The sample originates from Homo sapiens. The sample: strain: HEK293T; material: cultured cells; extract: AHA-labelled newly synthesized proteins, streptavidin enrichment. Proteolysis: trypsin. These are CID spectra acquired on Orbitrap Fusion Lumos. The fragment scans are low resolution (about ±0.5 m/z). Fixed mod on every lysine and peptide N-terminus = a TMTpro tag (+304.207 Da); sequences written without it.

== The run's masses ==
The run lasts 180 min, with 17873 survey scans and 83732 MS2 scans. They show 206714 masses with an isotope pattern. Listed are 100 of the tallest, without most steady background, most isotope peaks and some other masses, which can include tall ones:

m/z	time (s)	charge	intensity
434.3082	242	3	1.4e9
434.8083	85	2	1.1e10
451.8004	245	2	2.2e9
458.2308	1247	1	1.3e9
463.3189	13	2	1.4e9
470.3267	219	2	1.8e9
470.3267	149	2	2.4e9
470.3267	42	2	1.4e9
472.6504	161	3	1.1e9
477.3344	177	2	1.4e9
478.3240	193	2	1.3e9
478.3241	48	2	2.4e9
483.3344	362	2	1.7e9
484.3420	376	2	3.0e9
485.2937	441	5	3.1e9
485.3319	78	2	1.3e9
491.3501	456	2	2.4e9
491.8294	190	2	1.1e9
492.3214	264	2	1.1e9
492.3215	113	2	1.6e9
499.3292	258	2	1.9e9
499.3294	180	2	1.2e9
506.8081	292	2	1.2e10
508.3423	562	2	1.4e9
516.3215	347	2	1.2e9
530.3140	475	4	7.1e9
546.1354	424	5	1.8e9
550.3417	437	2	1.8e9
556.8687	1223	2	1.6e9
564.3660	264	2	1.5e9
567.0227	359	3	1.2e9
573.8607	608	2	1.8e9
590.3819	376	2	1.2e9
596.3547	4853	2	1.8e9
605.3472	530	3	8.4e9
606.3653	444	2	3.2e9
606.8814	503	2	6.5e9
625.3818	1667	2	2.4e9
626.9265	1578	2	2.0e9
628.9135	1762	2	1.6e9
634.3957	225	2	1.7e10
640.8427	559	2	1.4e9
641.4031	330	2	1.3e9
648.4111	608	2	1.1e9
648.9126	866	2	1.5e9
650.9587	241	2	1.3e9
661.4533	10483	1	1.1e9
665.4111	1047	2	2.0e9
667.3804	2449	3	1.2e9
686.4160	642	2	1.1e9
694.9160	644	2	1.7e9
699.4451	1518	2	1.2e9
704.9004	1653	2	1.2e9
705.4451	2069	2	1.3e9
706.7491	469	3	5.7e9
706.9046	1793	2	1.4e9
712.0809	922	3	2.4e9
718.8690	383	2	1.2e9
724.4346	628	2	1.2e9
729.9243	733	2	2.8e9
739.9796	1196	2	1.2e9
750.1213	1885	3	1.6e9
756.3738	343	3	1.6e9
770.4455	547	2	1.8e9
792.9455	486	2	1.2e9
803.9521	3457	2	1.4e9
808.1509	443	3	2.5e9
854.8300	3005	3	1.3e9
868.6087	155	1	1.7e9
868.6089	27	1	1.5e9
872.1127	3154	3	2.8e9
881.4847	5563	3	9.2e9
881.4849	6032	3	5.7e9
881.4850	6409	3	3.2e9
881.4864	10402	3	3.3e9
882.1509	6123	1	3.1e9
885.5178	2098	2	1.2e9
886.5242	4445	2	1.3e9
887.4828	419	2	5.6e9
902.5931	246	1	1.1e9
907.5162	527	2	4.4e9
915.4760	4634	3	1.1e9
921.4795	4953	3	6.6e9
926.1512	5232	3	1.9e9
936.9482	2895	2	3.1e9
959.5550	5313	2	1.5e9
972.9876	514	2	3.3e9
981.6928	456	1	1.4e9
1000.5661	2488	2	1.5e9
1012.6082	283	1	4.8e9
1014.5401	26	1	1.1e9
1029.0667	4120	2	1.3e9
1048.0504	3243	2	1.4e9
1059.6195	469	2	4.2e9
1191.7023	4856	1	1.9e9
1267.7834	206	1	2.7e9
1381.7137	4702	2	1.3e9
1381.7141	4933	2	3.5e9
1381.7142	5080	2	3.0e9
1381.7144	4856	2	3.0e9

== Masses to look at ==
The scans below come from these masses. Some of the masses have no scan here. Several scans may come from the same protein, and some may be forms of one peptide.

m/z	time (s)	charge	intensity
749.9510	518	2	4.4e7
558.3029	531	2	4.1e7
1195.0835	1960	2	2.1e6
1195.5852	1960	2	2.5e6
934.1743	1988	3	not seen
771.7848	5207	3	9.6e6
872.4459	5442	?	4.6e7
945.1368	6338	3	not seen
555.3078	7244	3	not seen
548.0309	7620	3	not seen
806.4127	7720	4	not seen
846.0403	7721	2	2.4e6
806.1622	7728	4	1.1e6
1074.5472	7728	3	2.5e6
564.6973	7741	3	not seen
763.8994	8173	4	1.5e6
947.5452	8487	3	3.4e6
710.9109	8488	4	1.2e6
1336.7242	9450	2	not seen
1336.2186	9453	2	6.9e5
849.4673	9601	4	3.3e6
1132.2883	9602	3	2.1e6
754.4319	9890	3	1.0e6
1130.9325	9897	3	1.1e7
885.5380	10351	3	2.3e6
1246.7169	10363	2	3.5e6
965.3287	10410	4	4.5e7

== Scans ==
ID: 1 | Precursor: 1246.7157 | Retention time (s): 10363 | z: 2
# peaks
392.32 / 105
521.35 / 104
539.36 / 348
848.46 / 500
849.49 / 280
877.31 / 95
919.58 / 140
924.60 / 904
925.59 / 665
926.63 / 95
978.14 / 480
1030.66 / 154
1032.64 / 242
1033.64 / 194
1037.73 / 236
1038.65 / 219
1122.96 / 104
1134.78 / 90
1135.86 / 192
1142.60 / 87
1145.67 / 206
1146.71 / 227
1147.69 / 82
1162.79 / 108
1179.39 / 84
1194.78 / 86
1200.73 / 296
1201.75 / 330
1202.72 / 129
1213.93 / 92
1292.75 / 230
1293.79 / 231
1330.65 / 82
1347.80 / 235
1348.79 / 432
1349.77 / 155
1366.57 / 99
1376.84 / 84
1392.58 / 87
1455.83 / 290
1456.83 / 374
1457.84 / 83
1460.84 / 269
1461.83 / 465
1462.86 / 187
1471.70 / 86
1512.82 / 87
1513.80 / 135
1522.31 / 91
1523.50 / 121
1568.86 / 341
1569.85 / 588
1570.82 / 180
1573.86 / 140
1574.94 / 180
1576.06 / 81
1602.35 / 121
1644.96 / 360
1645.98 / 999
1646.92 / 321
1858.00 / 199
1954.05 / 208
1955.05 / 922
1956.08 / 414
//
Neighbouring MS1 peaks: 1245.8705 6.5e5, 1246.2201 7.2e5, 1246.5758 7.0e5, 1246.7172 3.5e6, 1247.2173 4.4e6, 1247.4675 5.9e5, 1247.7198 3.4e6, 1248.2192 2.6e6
Call: SFPPDAILFYIPQIVQALR
Estimated confidence: 99%
From: Phosphatidylinositol 4-kinase alpha (PI4KA, P42356)
Annotation:
924.60 → y8
1037.73 → y9
1200.73 → y10
1347.80 → y11
1460.84 → y12
1573.86 → y13
1644.96 → y14
1954.05 → y17
392.32 → b1
539.36 → b2
848.46 → b5
919.58 → b6
1032.64 → b7
1145.67 → b8
1292.75 → b9
1455.83 → b10
1568.86 → b11
521.35 → b2-H2O
849.49 → b5 13C
925.59 → y8 13C
1033.64 → b7 13C
1293.79 → b9 13C

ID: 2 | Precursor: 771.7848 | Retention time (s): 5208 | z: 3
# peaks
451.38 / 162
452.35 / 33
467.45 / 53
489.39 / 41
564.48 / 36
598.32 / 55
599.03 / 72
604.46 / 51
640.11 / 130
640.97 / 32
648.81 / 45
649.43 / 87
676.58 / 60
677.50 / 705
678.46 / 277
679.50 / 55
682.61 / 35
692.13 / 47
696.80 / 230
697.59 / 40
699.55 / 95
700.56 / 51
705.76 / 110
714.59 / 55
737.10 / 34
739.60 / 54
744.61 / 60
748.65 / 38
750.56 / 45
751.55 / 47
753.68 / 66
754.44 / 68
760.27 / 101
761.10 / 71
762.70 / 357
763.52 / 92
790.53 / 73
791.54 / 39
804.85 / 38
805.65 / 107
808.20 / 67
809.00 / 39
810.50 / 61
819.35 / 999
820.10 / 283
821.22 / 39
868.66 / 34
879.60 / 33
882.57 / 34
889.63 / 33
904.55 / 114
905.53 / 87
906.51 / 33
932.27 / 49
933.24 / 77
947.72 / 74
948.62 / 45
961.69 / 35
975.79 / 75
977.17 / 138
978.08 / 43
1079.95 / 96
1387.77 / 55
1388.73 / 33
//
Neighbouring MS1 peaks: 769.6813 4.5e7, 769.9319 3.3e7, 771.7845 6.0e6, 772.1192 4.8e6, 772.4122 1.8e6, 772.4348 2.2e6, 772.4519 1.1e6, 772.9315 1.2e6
Call: ALPLPHFDTINLPEK
Estimated confidence: 99%
From: Targeting protein for Xklp2 (TPX2, Q9ULW0)
Annotation:
451.38 → y1
677.50 → y3
790.53 → y4
904.55 → y5
808.20 → y11^2+
489.39 → b2
699.55 → b4
705.76 → b10^2+
762.70 → b11^2+
819.35 → b12^2+
640.11 → b9-H2O^2+
452.35 → y1 13C
678.46 → y3 13C
700.56 → b4 13C
791.54 → y4 13C

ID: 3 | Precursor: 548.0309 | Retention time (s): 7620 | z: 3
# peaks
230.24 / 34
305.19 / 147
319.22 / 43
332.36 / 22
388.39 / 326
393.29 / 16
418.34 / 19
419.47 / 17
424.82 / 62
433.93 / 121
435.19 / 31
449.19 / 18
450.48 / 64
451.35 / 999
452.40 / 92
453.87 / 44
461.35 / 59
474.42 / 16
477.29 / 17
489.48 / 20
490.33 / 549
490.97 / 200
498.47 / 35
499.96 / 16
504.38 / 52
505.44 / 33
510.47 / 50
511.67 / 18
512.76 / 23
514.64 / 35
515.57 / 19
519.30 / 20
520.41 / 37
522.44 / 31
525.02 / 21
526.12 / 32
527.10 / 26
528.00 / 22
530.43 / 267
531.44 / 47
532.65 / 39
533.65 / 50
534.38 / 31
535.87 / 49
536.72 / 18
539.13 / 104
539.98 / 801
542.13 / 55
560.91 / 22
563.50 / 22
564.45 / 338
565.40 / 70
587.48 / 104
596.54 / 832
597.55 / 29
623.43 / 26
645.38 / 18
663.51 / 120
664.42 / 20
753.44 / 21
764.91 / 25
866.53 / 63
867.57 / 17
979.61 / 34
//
Call: FLSTLIVLK
Estimated confidence: 99%
From: Coiled-coil domain-containing protein 138 (CCDC138, Q96M89)
Annotation:
451.35 → y1
564.45 → y2
663.51 → y3
753.44 → b4
866.53 → b5
433.93 → b5^2+
979.61 → b6
490.33 → b6^2+
596.54 → b8^2+
530.43 → y7-H2O^2+
664.42 → y3 13C
867.57 → b5 13C

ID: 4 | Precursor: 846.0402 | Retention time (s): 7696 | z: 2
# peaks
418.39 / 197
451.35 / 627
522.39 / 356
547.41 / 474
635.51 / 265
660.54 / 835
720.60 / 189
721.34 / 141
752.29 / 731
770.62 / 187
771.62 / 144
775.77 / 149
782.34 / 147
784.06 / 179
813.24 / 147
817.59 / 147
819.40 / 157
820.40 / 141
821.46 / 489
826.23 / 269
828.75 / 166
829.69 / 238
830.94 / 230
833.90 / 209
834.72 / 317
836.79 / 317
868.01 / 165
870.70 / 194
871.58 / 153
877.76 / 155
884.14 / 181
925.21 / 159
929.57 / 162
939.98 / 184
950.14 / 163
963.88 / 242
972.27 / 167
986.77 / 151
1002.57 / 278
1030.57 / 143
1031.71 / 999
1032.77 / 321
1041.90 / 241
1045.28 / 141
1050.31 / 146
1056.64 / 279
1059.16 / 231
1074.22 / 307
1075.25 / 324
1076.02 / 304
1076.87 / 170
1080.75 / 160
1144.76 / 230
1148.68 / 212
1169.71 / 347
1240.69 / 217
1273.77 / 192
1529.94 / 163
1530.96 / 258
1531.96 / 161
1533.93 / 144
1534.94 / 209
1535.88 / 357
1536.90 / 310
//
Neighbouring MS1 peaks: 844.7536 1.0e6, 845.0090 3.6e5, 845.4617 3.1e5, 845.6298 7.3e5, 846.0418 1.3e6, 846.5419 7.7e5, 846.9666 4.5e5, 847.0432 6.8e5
Call: LELPLWLAK
Estimated confidence: 99%
From: DNA replication complex GINS protein PSF3 (GINS3, Q9BRX5)
Annotation:
451.35 → y1
522.39 → y2
635.51 → y3
821.46 → y4
1031.71 → y6
1144.76 → y7
1273.77 → y8
418.39 → b1
547.41 → b2
660.54 → b3
870.70 → b5
1056.64 → b6
1169.71 → b7
1240.69 → b8
836.79 → precursor-H2O^2+
1032.77 → y6 13C

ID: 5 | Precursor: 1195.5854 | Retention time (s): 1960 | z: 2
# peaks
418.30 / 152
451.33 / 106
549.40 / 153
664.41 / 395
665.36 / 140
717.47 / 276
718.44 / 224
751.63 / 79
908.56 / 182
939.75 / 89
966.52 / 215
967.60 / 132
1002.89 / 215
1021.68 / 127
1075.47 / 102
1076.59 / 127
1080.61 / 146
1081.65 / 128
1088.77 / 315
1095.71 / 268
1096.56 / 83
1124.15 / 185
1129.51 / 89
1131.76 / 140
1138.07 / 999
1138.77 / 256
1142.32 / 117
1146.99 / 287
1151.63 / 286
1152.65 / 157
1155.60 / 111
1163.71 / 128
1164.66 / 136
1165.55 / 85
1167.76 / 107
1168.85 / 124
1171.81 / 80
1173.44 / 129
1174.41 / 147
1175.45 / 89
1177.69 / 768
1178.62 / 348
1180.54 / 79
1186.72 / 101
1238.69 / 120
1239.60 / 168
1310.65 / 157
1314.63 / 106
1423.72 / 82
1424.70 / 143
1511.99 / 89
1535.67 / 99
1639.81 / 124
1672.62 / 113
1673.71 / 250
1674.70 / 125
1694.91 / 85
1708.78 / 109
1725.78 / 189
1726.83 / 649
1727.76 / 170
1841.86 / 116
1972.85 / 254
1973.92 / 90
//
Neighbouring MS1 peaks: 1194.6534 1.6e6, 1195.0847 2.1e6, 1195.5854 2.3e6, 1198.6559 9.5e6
Call: IMDSSQNAYN(+0.98)EDTSALVAR
Estimated confidence: 85%
Runners-up: something unlisted (prob. 15%)
From: DNA replication complex GINS protein PSF3 (GINS3, Q9BRX5)
Annotation:
717.47 → y7
1076.59 → y10
1239.60 → y11
1310.65 → y12
1424.70 → y13
1639.81 → y15
1726.83 → y16
1841.86 → y17
1972.85 → y18
418.30 → b1
549.40 → b2
664.41 → b3
751.63 → b4
966.52 → b6
1080.61 → b7
1151.63 → b8
1314.63 → b9
1673.71 → b12
1708.78 → y16-H2O
1186.72 → precursor-H2O^2+
665.36 → b3 13C
967.60 → b6 13C
1152.65 → b8 13C
1674.70 → b12 13C
1727.76 → y16 13C
1973.92 → y18 13C

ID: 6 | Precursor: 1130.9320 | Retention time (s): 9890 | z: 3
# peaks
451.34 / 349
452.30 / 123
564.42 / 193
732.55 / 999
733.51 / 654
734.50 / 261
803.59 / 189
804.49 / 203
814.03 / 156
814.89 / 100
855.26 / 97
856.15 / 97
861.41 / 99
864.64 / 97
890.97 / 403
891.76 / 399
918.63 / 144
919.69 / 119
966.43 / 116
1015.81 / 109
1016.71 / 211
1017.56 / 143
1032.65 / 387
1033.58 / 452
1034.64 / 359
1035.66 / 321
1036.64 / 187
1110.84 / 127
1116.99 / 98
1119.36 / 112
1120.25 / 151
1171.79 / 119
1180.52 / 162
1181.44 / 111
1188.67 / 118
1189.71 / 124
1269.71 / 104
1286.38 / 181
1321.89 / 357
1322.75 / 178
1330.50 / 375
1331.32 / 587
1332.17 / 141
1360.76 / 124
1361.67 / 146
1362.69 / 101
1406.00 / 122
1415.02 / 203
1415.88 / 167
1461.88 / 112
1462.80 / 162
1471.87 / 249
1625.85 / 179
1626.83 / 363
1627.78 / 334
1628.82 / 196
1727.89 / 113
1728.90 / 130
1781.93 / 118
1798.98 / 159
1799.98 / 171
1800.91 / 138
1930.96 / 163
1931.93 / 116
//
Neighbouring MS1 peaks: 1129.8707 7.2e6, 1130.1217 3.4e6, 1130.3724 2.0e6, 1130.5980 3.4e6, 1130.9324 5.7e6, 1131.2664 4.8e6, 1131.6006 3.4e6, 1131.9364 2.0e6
Call: IVEFLQ(+0.98)SFDEITAMTGDGVNDAPALK
Estimated confidence: 85%
Runners-up: something unlisted (prob. 15%)
From: Sarcoplasmic/endoplasmic reticulum calcium ATPase 2 (ATP2A2, P16615)
Annotation:
451.34 → y1
564.42 → y2
732.55 → y4
803.59 → y5
918.63 → y6
1032.65 → y7
1188.67 → y9
1360.76 → y11
1461.88 → y12
1269.71 → b8
1626.83 → b11
814.03 → b11^2+
1727.89 → b12
864.64 → b12^2+
1798.98 → b13
1180.52 → b19^2+
1330.50 → b22^2+
1781.93 → b13-NH3
890.97 → b13-H2O^2+
452.30 → y1 13C
1627.78 → b11 13C
1728.90 → b12 13C
1799.98 → b13 13C

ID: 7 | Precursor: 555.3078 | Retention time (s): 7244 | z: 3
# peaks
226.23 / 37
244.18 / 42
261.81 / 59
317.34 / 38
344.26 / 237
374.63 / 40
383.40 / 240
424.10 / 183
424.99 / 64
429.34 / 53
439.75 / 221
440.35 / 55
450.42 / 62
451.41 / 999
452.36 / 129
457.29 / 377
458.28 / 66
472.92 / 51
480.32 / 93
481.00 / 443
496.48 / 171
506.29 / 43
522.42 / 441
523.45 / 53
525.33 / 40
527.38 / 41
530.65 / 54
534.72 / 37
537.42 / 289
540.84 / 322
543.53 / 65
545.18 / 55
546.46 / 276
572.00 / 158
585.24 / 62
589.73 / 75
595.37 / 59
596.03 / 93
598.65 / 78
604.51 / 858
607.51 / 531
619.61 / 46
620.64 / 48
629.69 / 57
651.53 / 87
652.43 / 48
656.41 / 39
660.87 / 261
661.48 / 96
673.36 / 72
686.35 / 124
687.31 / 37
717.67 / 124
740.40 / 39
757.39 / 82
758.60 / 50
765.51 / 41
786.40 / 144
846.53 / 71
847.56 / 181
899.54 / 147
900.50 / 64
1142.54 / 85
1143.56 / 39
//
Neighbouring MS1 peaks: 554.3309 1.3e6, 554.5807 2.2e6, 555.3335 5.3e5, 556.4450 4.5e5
Call: HHWFTEAK
Estimated confidence: 85%
Runners-up: something unlisted (prob. 15%)
From: Inactive tyrosine-protein kinase PEAK1 (PEAK1, Q9H792)
Annotation:
451.41 → y1
226.23 → y1^2+
522.42 → y2
261.81 → y2^2+
651.53 → y3
899.54 → y5
450.42 → y5^2+
543.53 → y6^2+
765.51 → b3
383.40 → b3^2+
1142.54 → b6
572.00 → b6^2+
607.51 → b7^2+
452.36 → y1 13C
523.45 → y2 13C
652.43 → y3 13C
900.50 → y5 13C
1143.56 → b6 13C

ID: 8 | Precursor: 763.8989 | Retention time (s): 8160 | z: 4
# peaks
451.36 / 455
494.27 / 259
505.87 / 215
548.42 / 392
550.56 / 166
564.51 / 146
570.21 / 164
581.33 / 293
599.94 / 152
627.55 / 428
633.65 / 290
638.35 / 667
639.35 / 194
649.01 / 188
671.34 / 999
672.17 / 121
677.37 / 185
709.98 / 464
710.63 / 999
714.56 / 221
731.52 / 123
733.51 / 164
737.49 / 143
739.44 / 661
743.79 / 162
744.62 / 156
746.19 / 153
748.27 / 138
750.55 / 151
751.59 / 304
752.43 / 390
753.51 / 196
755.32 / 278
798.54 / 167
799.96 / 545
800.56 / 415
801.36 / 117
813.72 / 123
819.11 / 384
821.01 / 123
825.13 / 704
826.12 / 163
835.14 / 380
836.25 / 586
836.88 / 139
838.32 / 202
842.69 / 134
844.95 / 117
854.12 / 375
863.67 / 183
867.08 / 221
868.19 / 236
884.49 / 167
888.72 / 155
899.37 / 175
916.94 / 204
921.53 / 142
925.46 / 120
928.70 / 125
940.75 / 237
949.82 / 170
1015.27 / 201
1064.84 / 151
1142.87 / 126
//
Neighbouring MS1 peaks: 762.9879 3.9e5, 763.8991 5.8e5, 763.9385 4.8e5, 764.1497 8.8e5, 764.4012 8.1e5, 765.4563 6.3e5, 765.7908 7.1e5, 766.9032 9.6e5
Call: GSEKPLEQTFATMVSSLGSGMMR
Estimated confidence: 99%
From: Phosphatidylinositol-3-phosphatase SAC1 (SACM1L, Q9NTJ5)
Annotation:
494.27 → y4
581.33 → y5
638.35 → y6
751.59 → y7
838.32 → y8
925.46 → y9
916.94 → y17^2+
505.87 → b4^2+
739.44 → b8^2+
863.67 → b10^2+
899.37 → b11^2+
949.82 → b12^2+
1015.27 → b13^2+
1064.84 → b14^2+
639.35 → y6 13C

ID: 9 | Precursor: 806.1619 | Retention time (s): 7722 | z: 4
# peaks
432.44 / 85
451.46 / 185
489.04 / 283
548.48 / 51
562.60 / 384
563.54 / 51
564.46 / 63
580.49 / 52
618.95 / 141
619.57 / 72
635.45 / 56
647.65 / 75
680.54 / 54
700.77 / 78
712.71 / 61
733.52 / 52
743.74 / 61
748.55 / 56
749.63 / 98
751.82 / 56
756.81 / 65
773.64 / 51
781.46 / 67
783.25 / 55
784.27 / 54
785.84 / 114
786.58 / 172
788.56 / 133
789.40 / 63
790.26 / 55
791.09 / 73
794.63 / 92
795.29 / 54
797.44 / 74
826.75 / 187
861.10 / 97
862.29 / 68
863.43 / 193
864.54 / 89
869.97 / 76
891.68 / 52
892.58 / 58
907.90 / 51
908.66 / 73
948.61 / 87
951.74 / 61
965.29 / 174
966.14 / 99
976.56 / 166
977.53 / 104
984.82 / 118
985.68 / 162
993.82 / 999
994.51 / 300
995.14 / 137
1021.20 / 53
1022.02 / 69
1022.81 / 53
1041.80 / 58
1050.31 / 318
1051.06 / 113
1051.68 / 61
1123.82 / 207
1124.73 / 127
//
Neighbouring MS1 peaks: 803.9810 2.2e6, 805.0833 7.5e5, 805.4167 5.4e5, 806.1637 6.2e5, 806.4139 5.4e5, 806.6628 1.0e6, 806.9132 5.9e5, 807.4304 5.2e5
Call: QDSIDLFLGNYSVDELESHSPLSVPR
Estimated confidence: 99%
From: Phosphatidylinositol-3-phosphatase SAC1 (SACM1L, Q9NTJ5)
Annotation:
892.58 → y8
733.52 → y13^2+
826.75 → y15^2+
965.29 → y17^2+
993.82 → y18^2+
1050.31 → y19^2+
749.63 → y20^3+
548.48 → b2
635.45 → b3
748.55 → b4
863.43 → b5
432.44 → b5^2+
976.56 → b6
562.60 → b7^2+
948.61 → a6
1123.82 → y20^2+ or b7
864.54 → b5 13C
977.53 → b6 13C

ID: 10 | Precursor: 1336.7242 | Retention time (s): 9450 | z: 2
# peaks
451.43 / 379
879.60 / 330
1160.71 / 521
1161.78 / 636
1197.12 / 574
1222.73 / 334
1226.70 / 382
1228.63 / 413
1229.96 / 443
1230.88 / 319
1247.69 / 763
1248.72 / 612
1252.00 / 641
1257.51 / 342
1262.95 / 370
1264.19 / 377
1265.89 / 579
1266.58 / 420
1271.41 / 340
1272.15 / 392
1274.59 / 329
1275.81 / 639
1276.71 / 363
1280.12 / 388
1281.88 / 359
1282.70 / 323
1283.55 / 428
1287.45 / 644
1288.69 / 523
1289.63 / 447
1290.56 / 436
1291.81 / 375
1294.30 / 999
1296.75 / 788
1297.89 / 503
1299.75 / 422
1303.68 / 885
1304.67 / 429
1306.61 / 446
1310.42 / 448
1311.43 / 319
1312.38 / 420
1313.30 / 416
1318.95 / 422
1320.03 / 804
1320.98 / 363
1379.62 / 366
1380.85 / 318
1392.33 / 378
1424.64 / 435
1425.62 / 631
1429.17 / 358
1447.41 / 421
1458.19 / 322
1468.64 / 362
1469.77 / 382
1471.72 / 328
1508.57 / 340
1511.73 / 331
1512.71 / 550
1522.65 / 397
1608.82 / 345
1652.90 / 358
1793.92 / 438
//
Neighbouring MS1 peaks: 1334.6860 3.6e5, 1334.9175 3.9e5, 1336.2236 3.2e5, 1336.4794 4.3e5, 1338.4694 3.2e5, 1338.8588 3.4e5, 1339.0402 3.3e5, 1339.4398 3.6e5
Call: ILGSDTESWMSPLAWLEK isolated at M+1
Estimated confidence: 65%
Runners-up: DRTRTTEEMLEAELELK (prob. 10%); something unlisted (prob. 25%)
The fragments do not clearly separate these candidates.
From: Sperm-associated antigen 5 (SPAG5, Q96R06), if the peptide is right
Annotation, taking the likeliest candidate:
451.43 → y1
879.60 → y4
1160.71 → y7
1247.69 → y8
1424.64 → b10
1511.73 → b11
1608.82 → b12
1248.72 → y8 13C

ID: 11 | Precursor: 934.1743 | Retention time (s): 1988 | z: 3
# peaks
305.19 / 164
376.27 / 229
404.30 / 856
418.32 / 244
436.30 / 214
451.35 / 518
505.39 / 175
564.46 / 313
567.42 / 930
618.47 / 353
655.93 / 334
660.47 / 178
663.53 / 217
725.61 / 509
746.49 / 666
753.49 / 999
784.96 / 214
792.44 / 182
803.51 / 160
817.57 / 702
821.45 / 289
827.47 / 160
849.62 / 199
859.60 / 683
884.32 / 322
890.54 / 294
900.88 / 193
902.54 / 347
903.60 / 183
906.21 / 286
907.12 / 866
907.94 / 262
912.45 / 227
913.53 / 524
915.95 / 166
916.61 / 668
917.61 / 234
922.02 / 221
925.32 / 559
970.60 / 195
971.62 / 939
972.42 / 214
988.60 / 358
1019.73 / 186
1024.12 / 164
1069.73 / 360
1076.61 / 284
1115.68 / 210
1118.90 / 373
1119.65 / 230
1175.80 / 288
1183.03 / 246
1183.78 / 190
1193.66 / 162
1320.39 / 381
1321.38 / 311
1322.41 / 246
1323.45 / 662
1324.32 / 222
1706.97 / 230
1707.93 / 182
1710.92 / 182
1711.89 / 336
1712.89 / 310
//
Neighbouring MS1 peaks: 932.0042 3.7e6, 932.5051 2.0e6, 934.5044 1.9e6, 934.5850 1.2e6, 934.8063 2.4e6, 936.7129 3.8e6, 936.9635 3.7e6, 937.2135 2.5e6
Call: MPTKEDEEEDEPVVIK
Estimated confidence: 99%
From: Targeting protein for Xklp2 (TPX2, Q9ULW0)
Annotation:
451.35 → y1
564.46 → y2
663.53 → y3
859.60 → y5
988.60 → y6
803.51 → y11^2+
1183.03 → y15^2+
436.30 → b1
655.93 → b6^2+
784.96 → b8^2+
849.62 → b9^2+
907.12 → b10^2+
971.62 → b11^2+
1069.73 → b13^2+
1118.90 → b14^2+
1175.80 → b15^2+
970.60 → y6-H2O
505.39 → a2

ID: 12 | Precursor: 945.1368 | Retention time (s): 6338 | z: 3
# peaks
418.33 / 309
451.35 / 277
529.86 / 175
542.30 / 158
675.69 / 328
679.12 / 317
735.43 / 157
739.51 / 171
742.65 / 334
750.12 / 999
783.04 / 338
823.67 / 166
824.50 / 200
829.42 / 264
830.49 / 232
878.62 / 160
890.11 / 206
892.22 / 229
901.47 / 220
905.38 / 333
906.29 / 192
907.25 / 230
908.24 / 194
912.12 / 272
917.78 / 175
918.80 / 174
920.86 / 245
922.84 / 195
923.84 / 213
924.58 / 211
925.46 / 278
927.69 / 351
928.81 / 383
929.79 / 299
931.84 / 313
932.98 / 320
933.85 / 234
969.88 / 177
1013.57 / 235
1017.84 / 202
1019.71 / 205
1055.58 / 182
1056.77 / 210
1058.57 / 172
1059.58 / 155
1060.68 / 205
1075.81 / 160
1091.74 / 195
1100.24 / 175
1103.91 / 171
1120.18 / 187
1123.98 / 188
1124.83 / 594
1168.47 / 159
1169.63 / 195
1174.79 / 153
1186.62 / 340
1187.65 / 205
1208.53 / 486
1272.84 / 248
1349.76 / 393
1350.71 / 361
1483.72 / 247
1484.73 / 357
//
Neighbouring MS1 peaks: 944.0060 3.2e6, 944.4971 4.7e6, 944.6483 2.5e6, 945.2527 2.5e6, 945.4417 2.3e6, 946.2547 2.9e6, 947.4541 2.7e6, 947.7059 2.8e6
Call: LPEADDIQ(+0.98)YPSMLLLTADHDDR
Estimated confidence: 55%
Runners-up: LPEADDIQYPSMLLLTADHDDR isolated at M+1 (prob. 15%); something unlisted (prob. 30%)
A deamidated peptide is hard to tell from a heavier isotope of the unmodified one.
From: Prolyl endopeptidase (PREP, P48147), if the peptide is right
Annotation, taking the likeliest candidate:
542.30 → y4
829.42 → y7
1055.58 → y9
1168.47 → y10
1483.72 → y13
742.65 → y13^2+
1208.53 → y21^2+
418.33 → b1
1058.57 → b7
890.11 → b13^2+
1272.84 → b20^2+
925.46 → y8-NH3
1169.63 → b8-H2O

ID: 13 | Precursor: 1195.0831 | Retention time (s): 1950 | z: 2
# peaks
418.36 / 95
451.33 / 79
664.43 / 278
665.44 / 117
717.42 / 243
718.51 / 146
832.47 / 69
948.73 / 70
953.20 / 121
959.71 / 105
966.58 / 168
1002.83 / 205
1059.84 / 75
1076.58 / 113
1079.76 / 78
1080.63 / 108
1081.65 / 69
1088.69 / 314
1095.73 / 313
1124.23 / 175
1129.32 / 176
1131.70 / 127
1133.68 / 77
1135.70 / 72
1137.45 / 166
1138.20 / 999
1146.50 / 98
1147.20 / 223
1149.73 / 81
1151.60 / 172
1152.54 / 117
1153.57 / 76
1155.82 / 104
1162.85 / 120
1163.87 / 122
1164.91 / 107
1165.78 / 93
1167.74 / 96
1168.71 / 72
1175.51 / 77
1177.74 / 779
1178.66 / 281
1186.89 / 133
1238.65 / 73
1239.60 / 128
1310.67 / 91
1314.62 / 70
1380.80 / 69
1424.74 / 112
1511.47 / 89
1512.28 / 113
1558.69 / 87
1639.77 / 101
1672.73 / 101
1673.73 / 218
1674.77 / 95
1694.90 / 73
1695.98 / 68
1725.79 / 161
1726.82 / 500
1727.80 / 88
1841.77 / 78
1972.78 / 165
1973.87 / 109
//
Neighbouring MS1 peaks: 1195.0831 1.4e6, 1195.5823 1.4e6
Relative to scan 5, this peptide measures about 1.00 Da lighter. The peaks in common include that scan's b1, b3, b6, b7, b8, b9 and y7.
Call: IMDSSQNAYNEDTSALVAR
Estimated confidence: 90%
From: DNA replication complex GINS protein PSF3 (GINS3, Q9BRX5)
Annotation:
717.42 → y7
832.47 → y8
1238.65 → y11
1725.79 → y16
418.36 → b1
664.43 → b3
966.58 → b6
1080.63 → b7
1151.60 → b8
1314.62 → b9
1672.73 → b12
1133.68 → b8-H2O
665.44 → b3 13C
718.51 → y7 13C
1081.65 → b7 13C
1152.54 → b8 13C

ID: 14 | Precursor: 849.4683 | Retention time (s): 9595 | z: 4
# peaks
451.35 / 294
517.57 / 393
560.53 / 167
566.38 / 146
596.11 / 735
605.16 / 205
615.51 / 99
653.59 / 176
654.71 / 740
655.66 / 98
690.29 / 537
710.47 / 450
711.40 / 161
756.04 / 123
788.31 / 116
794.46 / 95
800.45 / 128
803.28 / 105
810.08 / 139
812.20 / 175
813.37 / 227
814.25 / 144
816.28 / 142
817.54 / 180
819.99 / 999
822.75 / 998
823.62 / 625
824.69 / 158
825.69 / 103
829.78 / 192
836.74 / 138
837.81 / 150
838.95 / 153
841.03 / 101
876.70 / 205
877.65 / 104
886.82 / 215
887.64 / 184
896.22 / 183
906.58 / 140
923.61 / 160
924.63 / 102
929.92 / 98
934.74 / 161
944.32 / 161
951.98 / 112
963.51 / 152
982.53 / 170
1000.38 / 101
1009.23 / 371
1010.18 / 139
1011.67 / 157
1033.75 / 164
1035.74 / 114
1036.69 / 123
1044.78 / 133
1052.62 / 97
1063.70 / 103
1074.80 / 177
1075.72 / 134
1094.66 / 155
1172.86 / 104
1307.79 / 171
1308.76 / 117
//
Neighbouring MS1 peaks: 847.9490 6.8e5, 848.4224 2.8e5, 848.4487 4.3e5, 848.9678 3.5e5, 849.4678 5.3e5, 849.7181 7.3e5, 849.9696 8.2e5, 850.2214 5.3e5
Call: TFLGSILTAVADEEPESTPVPLLGSDK
Estimated confidence: 99%
From: Sperm-associated antigen 5 (SPAG5, Q96R06)
Annotation:
451.35 → y1
566.38 → y2
653.59 → y3
710.47 → y4
1033.75 → y7
517.57 → y7^2+
822.75 → y13^2+
951.98 → y15^2+
1009.23 → y16^2+
1044.78 → y17^2+
923.61 → b6
1036.69 → b7
1307.79 → b10
654.71 → b10^2+
690.29 → b11^2+
812.20 → b13^2+
876.70 → b14^2+
1074.80 → b18-H2O^2+
1172.86 → b20-H2O^2+
711.40 → y4 13C
924.63 → b6 13C
1308.76 → b10 13C

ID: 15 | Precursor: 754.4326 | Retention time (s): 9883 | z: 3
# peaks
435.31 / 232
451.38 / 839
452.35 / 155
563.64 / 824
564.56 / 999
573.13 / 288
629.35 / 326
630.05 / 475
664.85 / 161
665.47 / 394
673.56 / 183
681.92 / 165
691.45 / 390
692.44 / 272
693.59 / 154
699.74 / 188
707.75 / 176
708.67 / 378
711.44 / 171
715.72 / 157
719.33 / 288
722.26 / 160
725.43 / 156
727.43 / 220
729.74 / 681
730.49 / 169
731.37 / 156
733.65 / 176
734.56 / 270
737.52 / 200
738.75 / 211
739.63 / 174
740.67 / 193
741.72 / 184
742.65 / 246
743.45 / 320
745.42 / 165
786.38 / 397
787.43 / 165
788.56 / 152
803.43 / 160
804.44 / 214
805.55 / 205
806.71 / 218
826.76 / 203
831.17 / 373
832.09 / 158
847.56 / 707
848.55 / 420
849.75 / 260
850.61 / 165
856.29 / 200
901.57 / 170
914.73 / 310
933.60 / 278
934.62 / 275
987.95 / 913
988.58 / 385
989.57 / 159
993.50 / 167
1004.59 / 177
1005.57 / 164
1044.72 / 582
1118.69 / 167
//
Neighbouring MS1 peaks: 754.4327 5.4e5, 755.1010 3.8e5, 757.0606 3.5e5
Call: GAEATLPTVIAELQQFLR
Estimated confidence: 99%
From: GPI ethanolamine phosphate transferase 3, catalytic subunit (PIGO, Q8TEQ8)
Annotation:
435.31 → y3
691.45 → y5
804.44 → y6
933.60 → y7
1004.59 → y8
734.56 → b5
847.56 → b6
573.13 → b9^2+
629.35 → b10^2+
729.74 → b12^2+
786.38 → b13^2+
987.95 → b16^2+
848.55 → b6 13C

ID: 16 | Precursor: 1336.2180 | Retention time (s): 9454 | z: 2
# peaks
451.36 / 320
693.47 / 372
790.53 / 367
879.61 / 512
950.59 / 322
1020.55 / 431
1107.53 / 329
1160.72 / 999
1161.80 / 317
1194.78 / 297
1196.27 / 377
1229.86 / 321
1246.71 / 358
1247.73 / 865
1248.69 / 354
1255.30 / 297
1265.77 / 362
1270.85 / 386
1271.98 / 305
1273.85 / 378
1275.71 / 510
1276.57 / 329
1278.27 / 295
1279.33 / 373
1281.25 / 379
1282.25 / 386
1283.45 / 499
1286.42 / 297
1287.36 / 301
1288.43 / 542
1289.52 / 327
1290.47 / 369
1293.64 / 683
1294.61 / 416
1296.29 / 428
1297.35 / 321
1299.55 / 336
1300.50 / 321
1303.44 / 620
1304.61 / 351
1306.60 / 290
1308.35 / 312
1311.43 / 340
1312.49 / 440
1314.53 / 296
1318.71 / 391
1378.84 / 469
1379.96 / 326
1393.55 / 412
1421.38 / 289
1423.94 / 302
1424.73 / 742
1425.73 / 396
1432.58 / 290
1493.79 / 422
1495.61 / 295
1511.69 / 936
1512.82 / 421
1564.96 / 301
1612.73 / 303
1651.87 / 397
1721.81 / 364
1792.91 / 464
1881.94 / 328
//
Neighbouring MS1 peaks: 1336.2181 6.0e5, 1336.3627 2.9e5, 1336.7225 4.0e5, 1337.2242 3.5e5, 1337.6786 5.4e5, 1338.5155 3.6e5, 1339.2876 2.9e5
Call: ILGSDTESWMSPLAWLEK
Estimated confidence: 99%
From: Sperm-associated antigen 5 (SPAG5, Q96R06)
Annotation:
451.36 → y1
693.47 → y3
879.61 → y4
950.59 → y5
1160.72 → y7
1247.73 → y8
1378.84 → y9
1564.96 → y10
1651.87 → y11
1881.94 → y13
790.53 → b5
1020.55 → b7
1107.53 → b8
1293.64 → b9
1424.73 → b10
1511.69 → b11
1721.81 → b13
1792.91 → b14
1161.80 → y7 13C
1248.69 → y8 13C
1294.61 → b9 13C
1379.96 → y9 13C
1425.73 → b10 13C
1512.82 → b11 13C

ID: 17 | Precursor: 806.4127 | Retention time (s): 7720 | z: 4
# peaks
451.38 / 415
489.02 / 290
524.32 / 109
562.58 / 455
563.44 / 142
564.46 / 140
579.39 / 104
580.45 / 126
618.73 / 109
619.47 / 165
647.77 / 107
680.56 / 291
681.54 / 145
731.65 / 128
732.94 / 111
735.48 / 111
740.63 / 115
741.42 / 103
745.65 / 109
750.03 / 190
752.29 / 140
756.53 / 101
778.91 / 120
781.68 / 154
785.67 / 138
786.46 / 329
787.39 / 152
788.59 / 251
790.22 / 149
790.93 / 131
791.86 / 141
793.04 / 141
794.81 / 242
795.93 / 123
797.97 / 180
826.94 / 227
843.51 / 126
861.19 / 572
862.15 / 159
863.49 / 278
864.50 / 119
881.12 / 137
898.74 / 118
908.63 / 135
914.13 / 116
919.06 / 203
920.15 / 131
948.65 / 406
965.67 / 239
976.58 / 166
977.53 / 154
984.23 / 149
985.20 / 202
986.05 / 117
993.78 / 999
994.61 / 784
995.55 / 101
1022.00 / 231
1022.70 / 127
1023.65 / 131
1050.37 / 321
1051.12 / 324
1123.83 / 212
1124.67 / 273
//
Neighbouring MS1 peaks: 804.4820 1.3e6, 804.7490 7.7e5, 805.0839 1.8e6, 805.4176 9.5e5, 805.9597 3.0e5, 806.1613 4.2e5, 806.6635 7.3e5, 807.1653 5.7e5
Call: unidentified

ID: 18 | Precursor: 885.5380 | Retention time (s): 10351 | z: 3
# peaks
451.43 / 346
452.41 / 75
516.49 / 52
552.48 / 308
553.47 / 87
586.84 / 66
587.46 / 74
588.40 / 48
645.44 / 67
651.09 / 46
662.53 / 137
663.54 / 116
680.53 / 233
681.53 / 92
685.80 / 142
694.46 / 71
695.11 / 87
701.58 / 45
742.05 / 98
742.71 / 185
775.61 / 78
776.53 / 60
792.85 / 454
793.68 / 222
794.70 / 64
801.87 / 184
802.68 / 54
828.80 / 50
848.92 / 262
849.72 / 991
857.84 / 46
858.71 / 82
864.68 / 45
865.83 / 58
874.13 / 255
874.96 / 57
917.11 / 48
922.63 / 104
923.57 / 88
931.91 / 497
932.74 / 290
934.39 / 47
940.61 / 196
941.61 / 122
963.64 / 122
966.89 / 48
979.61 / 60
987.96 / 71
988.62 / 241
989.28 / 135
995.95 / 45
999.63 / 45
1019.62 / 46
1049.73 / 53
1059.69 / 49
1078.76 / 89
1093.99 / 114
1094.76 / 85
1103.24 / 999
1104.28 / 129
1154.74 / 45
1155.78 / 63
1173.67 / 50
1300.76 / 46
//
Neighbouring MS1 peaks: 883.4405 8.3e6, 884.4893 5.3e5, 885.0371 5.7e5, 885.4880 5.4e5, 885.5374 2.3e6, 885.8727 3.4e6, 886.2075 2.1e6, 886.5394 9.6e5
Call: LGLLTEQLQSLTLFLQTK
Estimated confidence: 99%
From: Sperm-associated antigen 5 (SPAG5, Q96R06)
Annotation:
451.43 → y1
552.48 → y2
680.53 → y3
940.61 → y5
701.58 → b4
1059.69 → b7
1300.76 → b9
651.09 → b9^2+
694.46 → b10^2+
801.87 → b12^2+
931.91 → b14^2+
662.53 → y3-H2O
775.61 → y4-H2O
1155.78 → b8-NH3
792.85 → b12-H2O^2+
1093.99 → b17-H2O^2+
742.05 → y10^2+ or b11-H2O^2+
922.63 → y5-H2O or b14-H2O^2+
452.41 → y1 13C
553.47 → y2 13C
681.53 → y3 13C
941.61 → y5 13C

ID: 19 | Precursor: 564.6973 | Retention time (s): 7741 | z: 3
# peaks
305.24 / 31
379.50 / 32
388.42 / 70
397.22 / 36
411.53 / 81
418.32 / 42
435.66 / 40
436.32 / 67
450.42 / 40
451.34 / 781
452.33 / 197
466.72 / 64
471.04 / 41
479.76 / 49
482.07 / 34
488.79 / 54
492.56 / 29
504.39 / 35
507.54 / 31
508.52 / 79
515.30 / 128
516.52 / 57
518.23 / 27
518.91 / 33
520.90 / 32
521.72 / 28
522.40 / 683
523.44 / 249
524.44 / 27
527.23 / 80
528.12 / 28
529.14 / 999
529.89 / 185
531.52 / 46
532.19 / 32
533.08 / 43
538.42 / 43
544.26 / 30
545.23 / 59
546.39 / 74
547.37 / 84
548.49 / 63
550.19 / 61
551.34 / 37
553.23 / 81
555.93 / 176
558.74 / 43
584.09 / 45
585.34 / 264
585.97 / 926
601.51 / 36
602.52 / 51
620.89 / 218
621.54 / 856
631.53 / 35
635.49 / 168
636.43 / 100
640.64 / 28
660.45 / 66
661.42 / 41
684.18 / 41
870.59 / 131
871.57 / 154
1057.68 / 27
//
Call: LELPLWLAK isolated at M+1
Estimated confidence: 99%
From: DNA replication complex GINS protein PSF3 (GINS3, Q9BRX5)
Annotation:
451.34 → y1
522.40 → y2
635.49 → y3
411.53 → y4^2+
418.32 → b1
547.37 → b2
660.45 → b3
870.59 → b5
529.14 → b6^2+
585.34 → b7^2+
620.89 → b8^2+
504.39 → y2-H2O
452.33 → y1 13C
523.44 → y2 13C

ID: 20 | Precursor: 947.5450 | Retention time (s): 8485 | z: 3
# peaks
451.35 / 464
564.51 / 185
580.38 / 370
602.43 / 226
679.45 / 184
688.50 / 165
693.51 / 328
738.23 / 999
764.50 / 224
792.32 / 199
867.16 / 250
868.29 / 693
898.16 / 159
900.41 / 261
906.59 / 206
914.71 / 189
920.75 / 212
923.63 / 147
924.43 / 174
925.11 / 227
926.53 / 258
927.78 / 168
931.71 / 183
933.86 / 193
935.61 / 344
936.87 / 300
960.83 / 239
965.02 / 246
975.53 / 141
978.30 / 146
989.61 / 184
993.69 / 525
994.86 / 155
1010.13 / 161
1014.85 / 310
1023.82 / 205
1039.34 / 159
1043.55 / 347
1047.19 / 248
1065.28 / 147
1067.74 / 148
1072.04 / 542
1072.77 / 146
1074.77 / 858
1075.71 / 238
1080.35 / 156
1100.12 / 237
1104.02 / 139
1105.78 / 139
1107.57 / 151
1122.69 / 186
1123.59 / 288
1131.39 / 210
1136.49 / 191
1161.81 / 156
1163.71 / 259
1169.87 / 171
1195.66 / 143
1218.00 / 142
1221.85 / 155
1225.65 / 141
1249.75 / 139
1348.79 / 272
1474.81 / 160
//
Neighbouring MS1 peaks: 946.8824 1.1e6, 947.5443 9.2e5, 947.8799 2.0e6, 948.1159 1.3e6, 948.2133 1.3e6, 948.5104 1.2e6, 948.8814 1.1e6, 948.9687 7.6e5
Call: SILSSASATVATVGQGISNVIEK
Estimated confidence: 99%
From: Protein FAM114A2 (FAM114A2, Q9NRY5)
Annotation:
451.35 → y1
580.38 → y2
693.51 → y3
906.59 → y5
993.69 → y6
1163.71 → y8
1348.79 → y10
989.61 → y17^2+
1122.69 → b9
1221.85 → b10
868.29 → b16^2+
1074.77 → b20^2+
1131.39 → b21^2+
1195.66 → b22^2+
738.23 → b13-H2O^2+
764.50 → a5
994.86 → y6 13C

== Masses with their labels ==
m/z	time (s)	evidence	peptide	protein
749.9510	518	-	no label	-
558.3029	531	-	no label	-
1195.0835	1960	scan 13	IMDSSQNAYNEDTSALVAR	GINS3
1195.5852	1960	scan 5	IMDSSQNAYN(+0.98)EDTSALVAR	GINS3
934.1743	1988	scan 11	MPTKEDEEEDEPVVIK	TPX2
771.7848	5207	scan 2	ALPLPHFDTINLPEK	TPX2
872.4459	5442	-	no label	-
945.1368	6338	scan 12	LPEADDIQ(+0.98)YPSMLLLTADHDDR (uncertain)	PREP, if the peptide is right
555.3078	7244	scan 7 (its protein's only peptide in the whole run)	HHWFTEAK	PEAK1 (rests on one peptide)
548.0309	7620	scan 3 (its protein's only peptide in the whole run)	FLSTLIVLK	CCDC138 (rests on one peptide)
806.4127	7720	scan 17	no label	-
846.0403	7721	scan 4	LELPLWLAK	GINS3
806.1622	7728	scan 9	QDSIDLFLGNYSVDELESHSPLSVPR	SACM1L
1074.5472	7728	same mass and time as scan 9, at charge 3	QDSIDLFLGNYSVDELESHSPLSVPR	SACM1L
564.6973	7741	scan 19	LELPLWLAK isolated at M+1	GINS3
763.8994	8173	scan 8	GSEKPLEQTFATMVSSLGSGMMR	SACM1L
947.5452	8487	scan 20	SILSSASATVATVGQGISNVIEK	FAM114A2
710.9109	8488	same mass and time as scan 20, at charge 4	SILSSASATVATVGQGISNVIEK	FAM114A2
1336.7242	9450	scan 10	ILGSDTESWMSPLAWLEK isolated at M+1 (uncertain)	SPAG5, if the peptide is right
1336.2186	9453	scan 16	ILGSDTESWMSPLAWLEK	SPAG5
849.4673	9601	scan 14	TFLGSILTAVADEEPESTPVPLLGSDK	SPAG5
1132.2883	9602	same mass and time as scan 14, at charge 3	TFLGSILTAVADEEPESTPVPLLGSDK	SPAG5
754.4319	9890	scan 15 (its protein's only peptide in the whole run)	GAEATLPTVIAELQQFLR	PIGO (rests on one peptide)
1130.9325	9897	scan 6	IVEFLQ(+0.98)SFDEITAMTGDGVNDAPALK	ATP2A2
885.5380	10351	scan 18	LGLLTEQLQSLTLFLQTK	SPAG5
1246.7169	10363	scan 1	SFPPDAILFYIPQIVQALR	PI4KA
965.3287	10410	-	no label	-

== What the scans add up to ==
- Scans 2 and 11: 2 peptides of Targeting protein for Xklp2 (TPX2, Q9ULW0). These scans cover residues 497-512 and 568-582 of its 747 residues.
- Scans 4, 5, 13 and 19: 2 peptides of DNA replication complex GINS protein PSF3 (GINS3, Q9BRX5). These scans cover residues 66-74 and 149-167 of its 216 residues.
- Scans 8 and 9: 2 peptides of Phosphatidylinositol-3-phosphatase SAC1 (SACM1L, Q9NTJ5). These scans cover residues 312-334 and 492-517 of its 587 residues.
- Scans 14, 16 and 18: 3 peptides of Sperm-associated antigen 5 (SPAG5, Q96R06). These scans cover residues 331-348, 874-891 and 920-946 of its 1193 residues. Scan 10 may belong here too.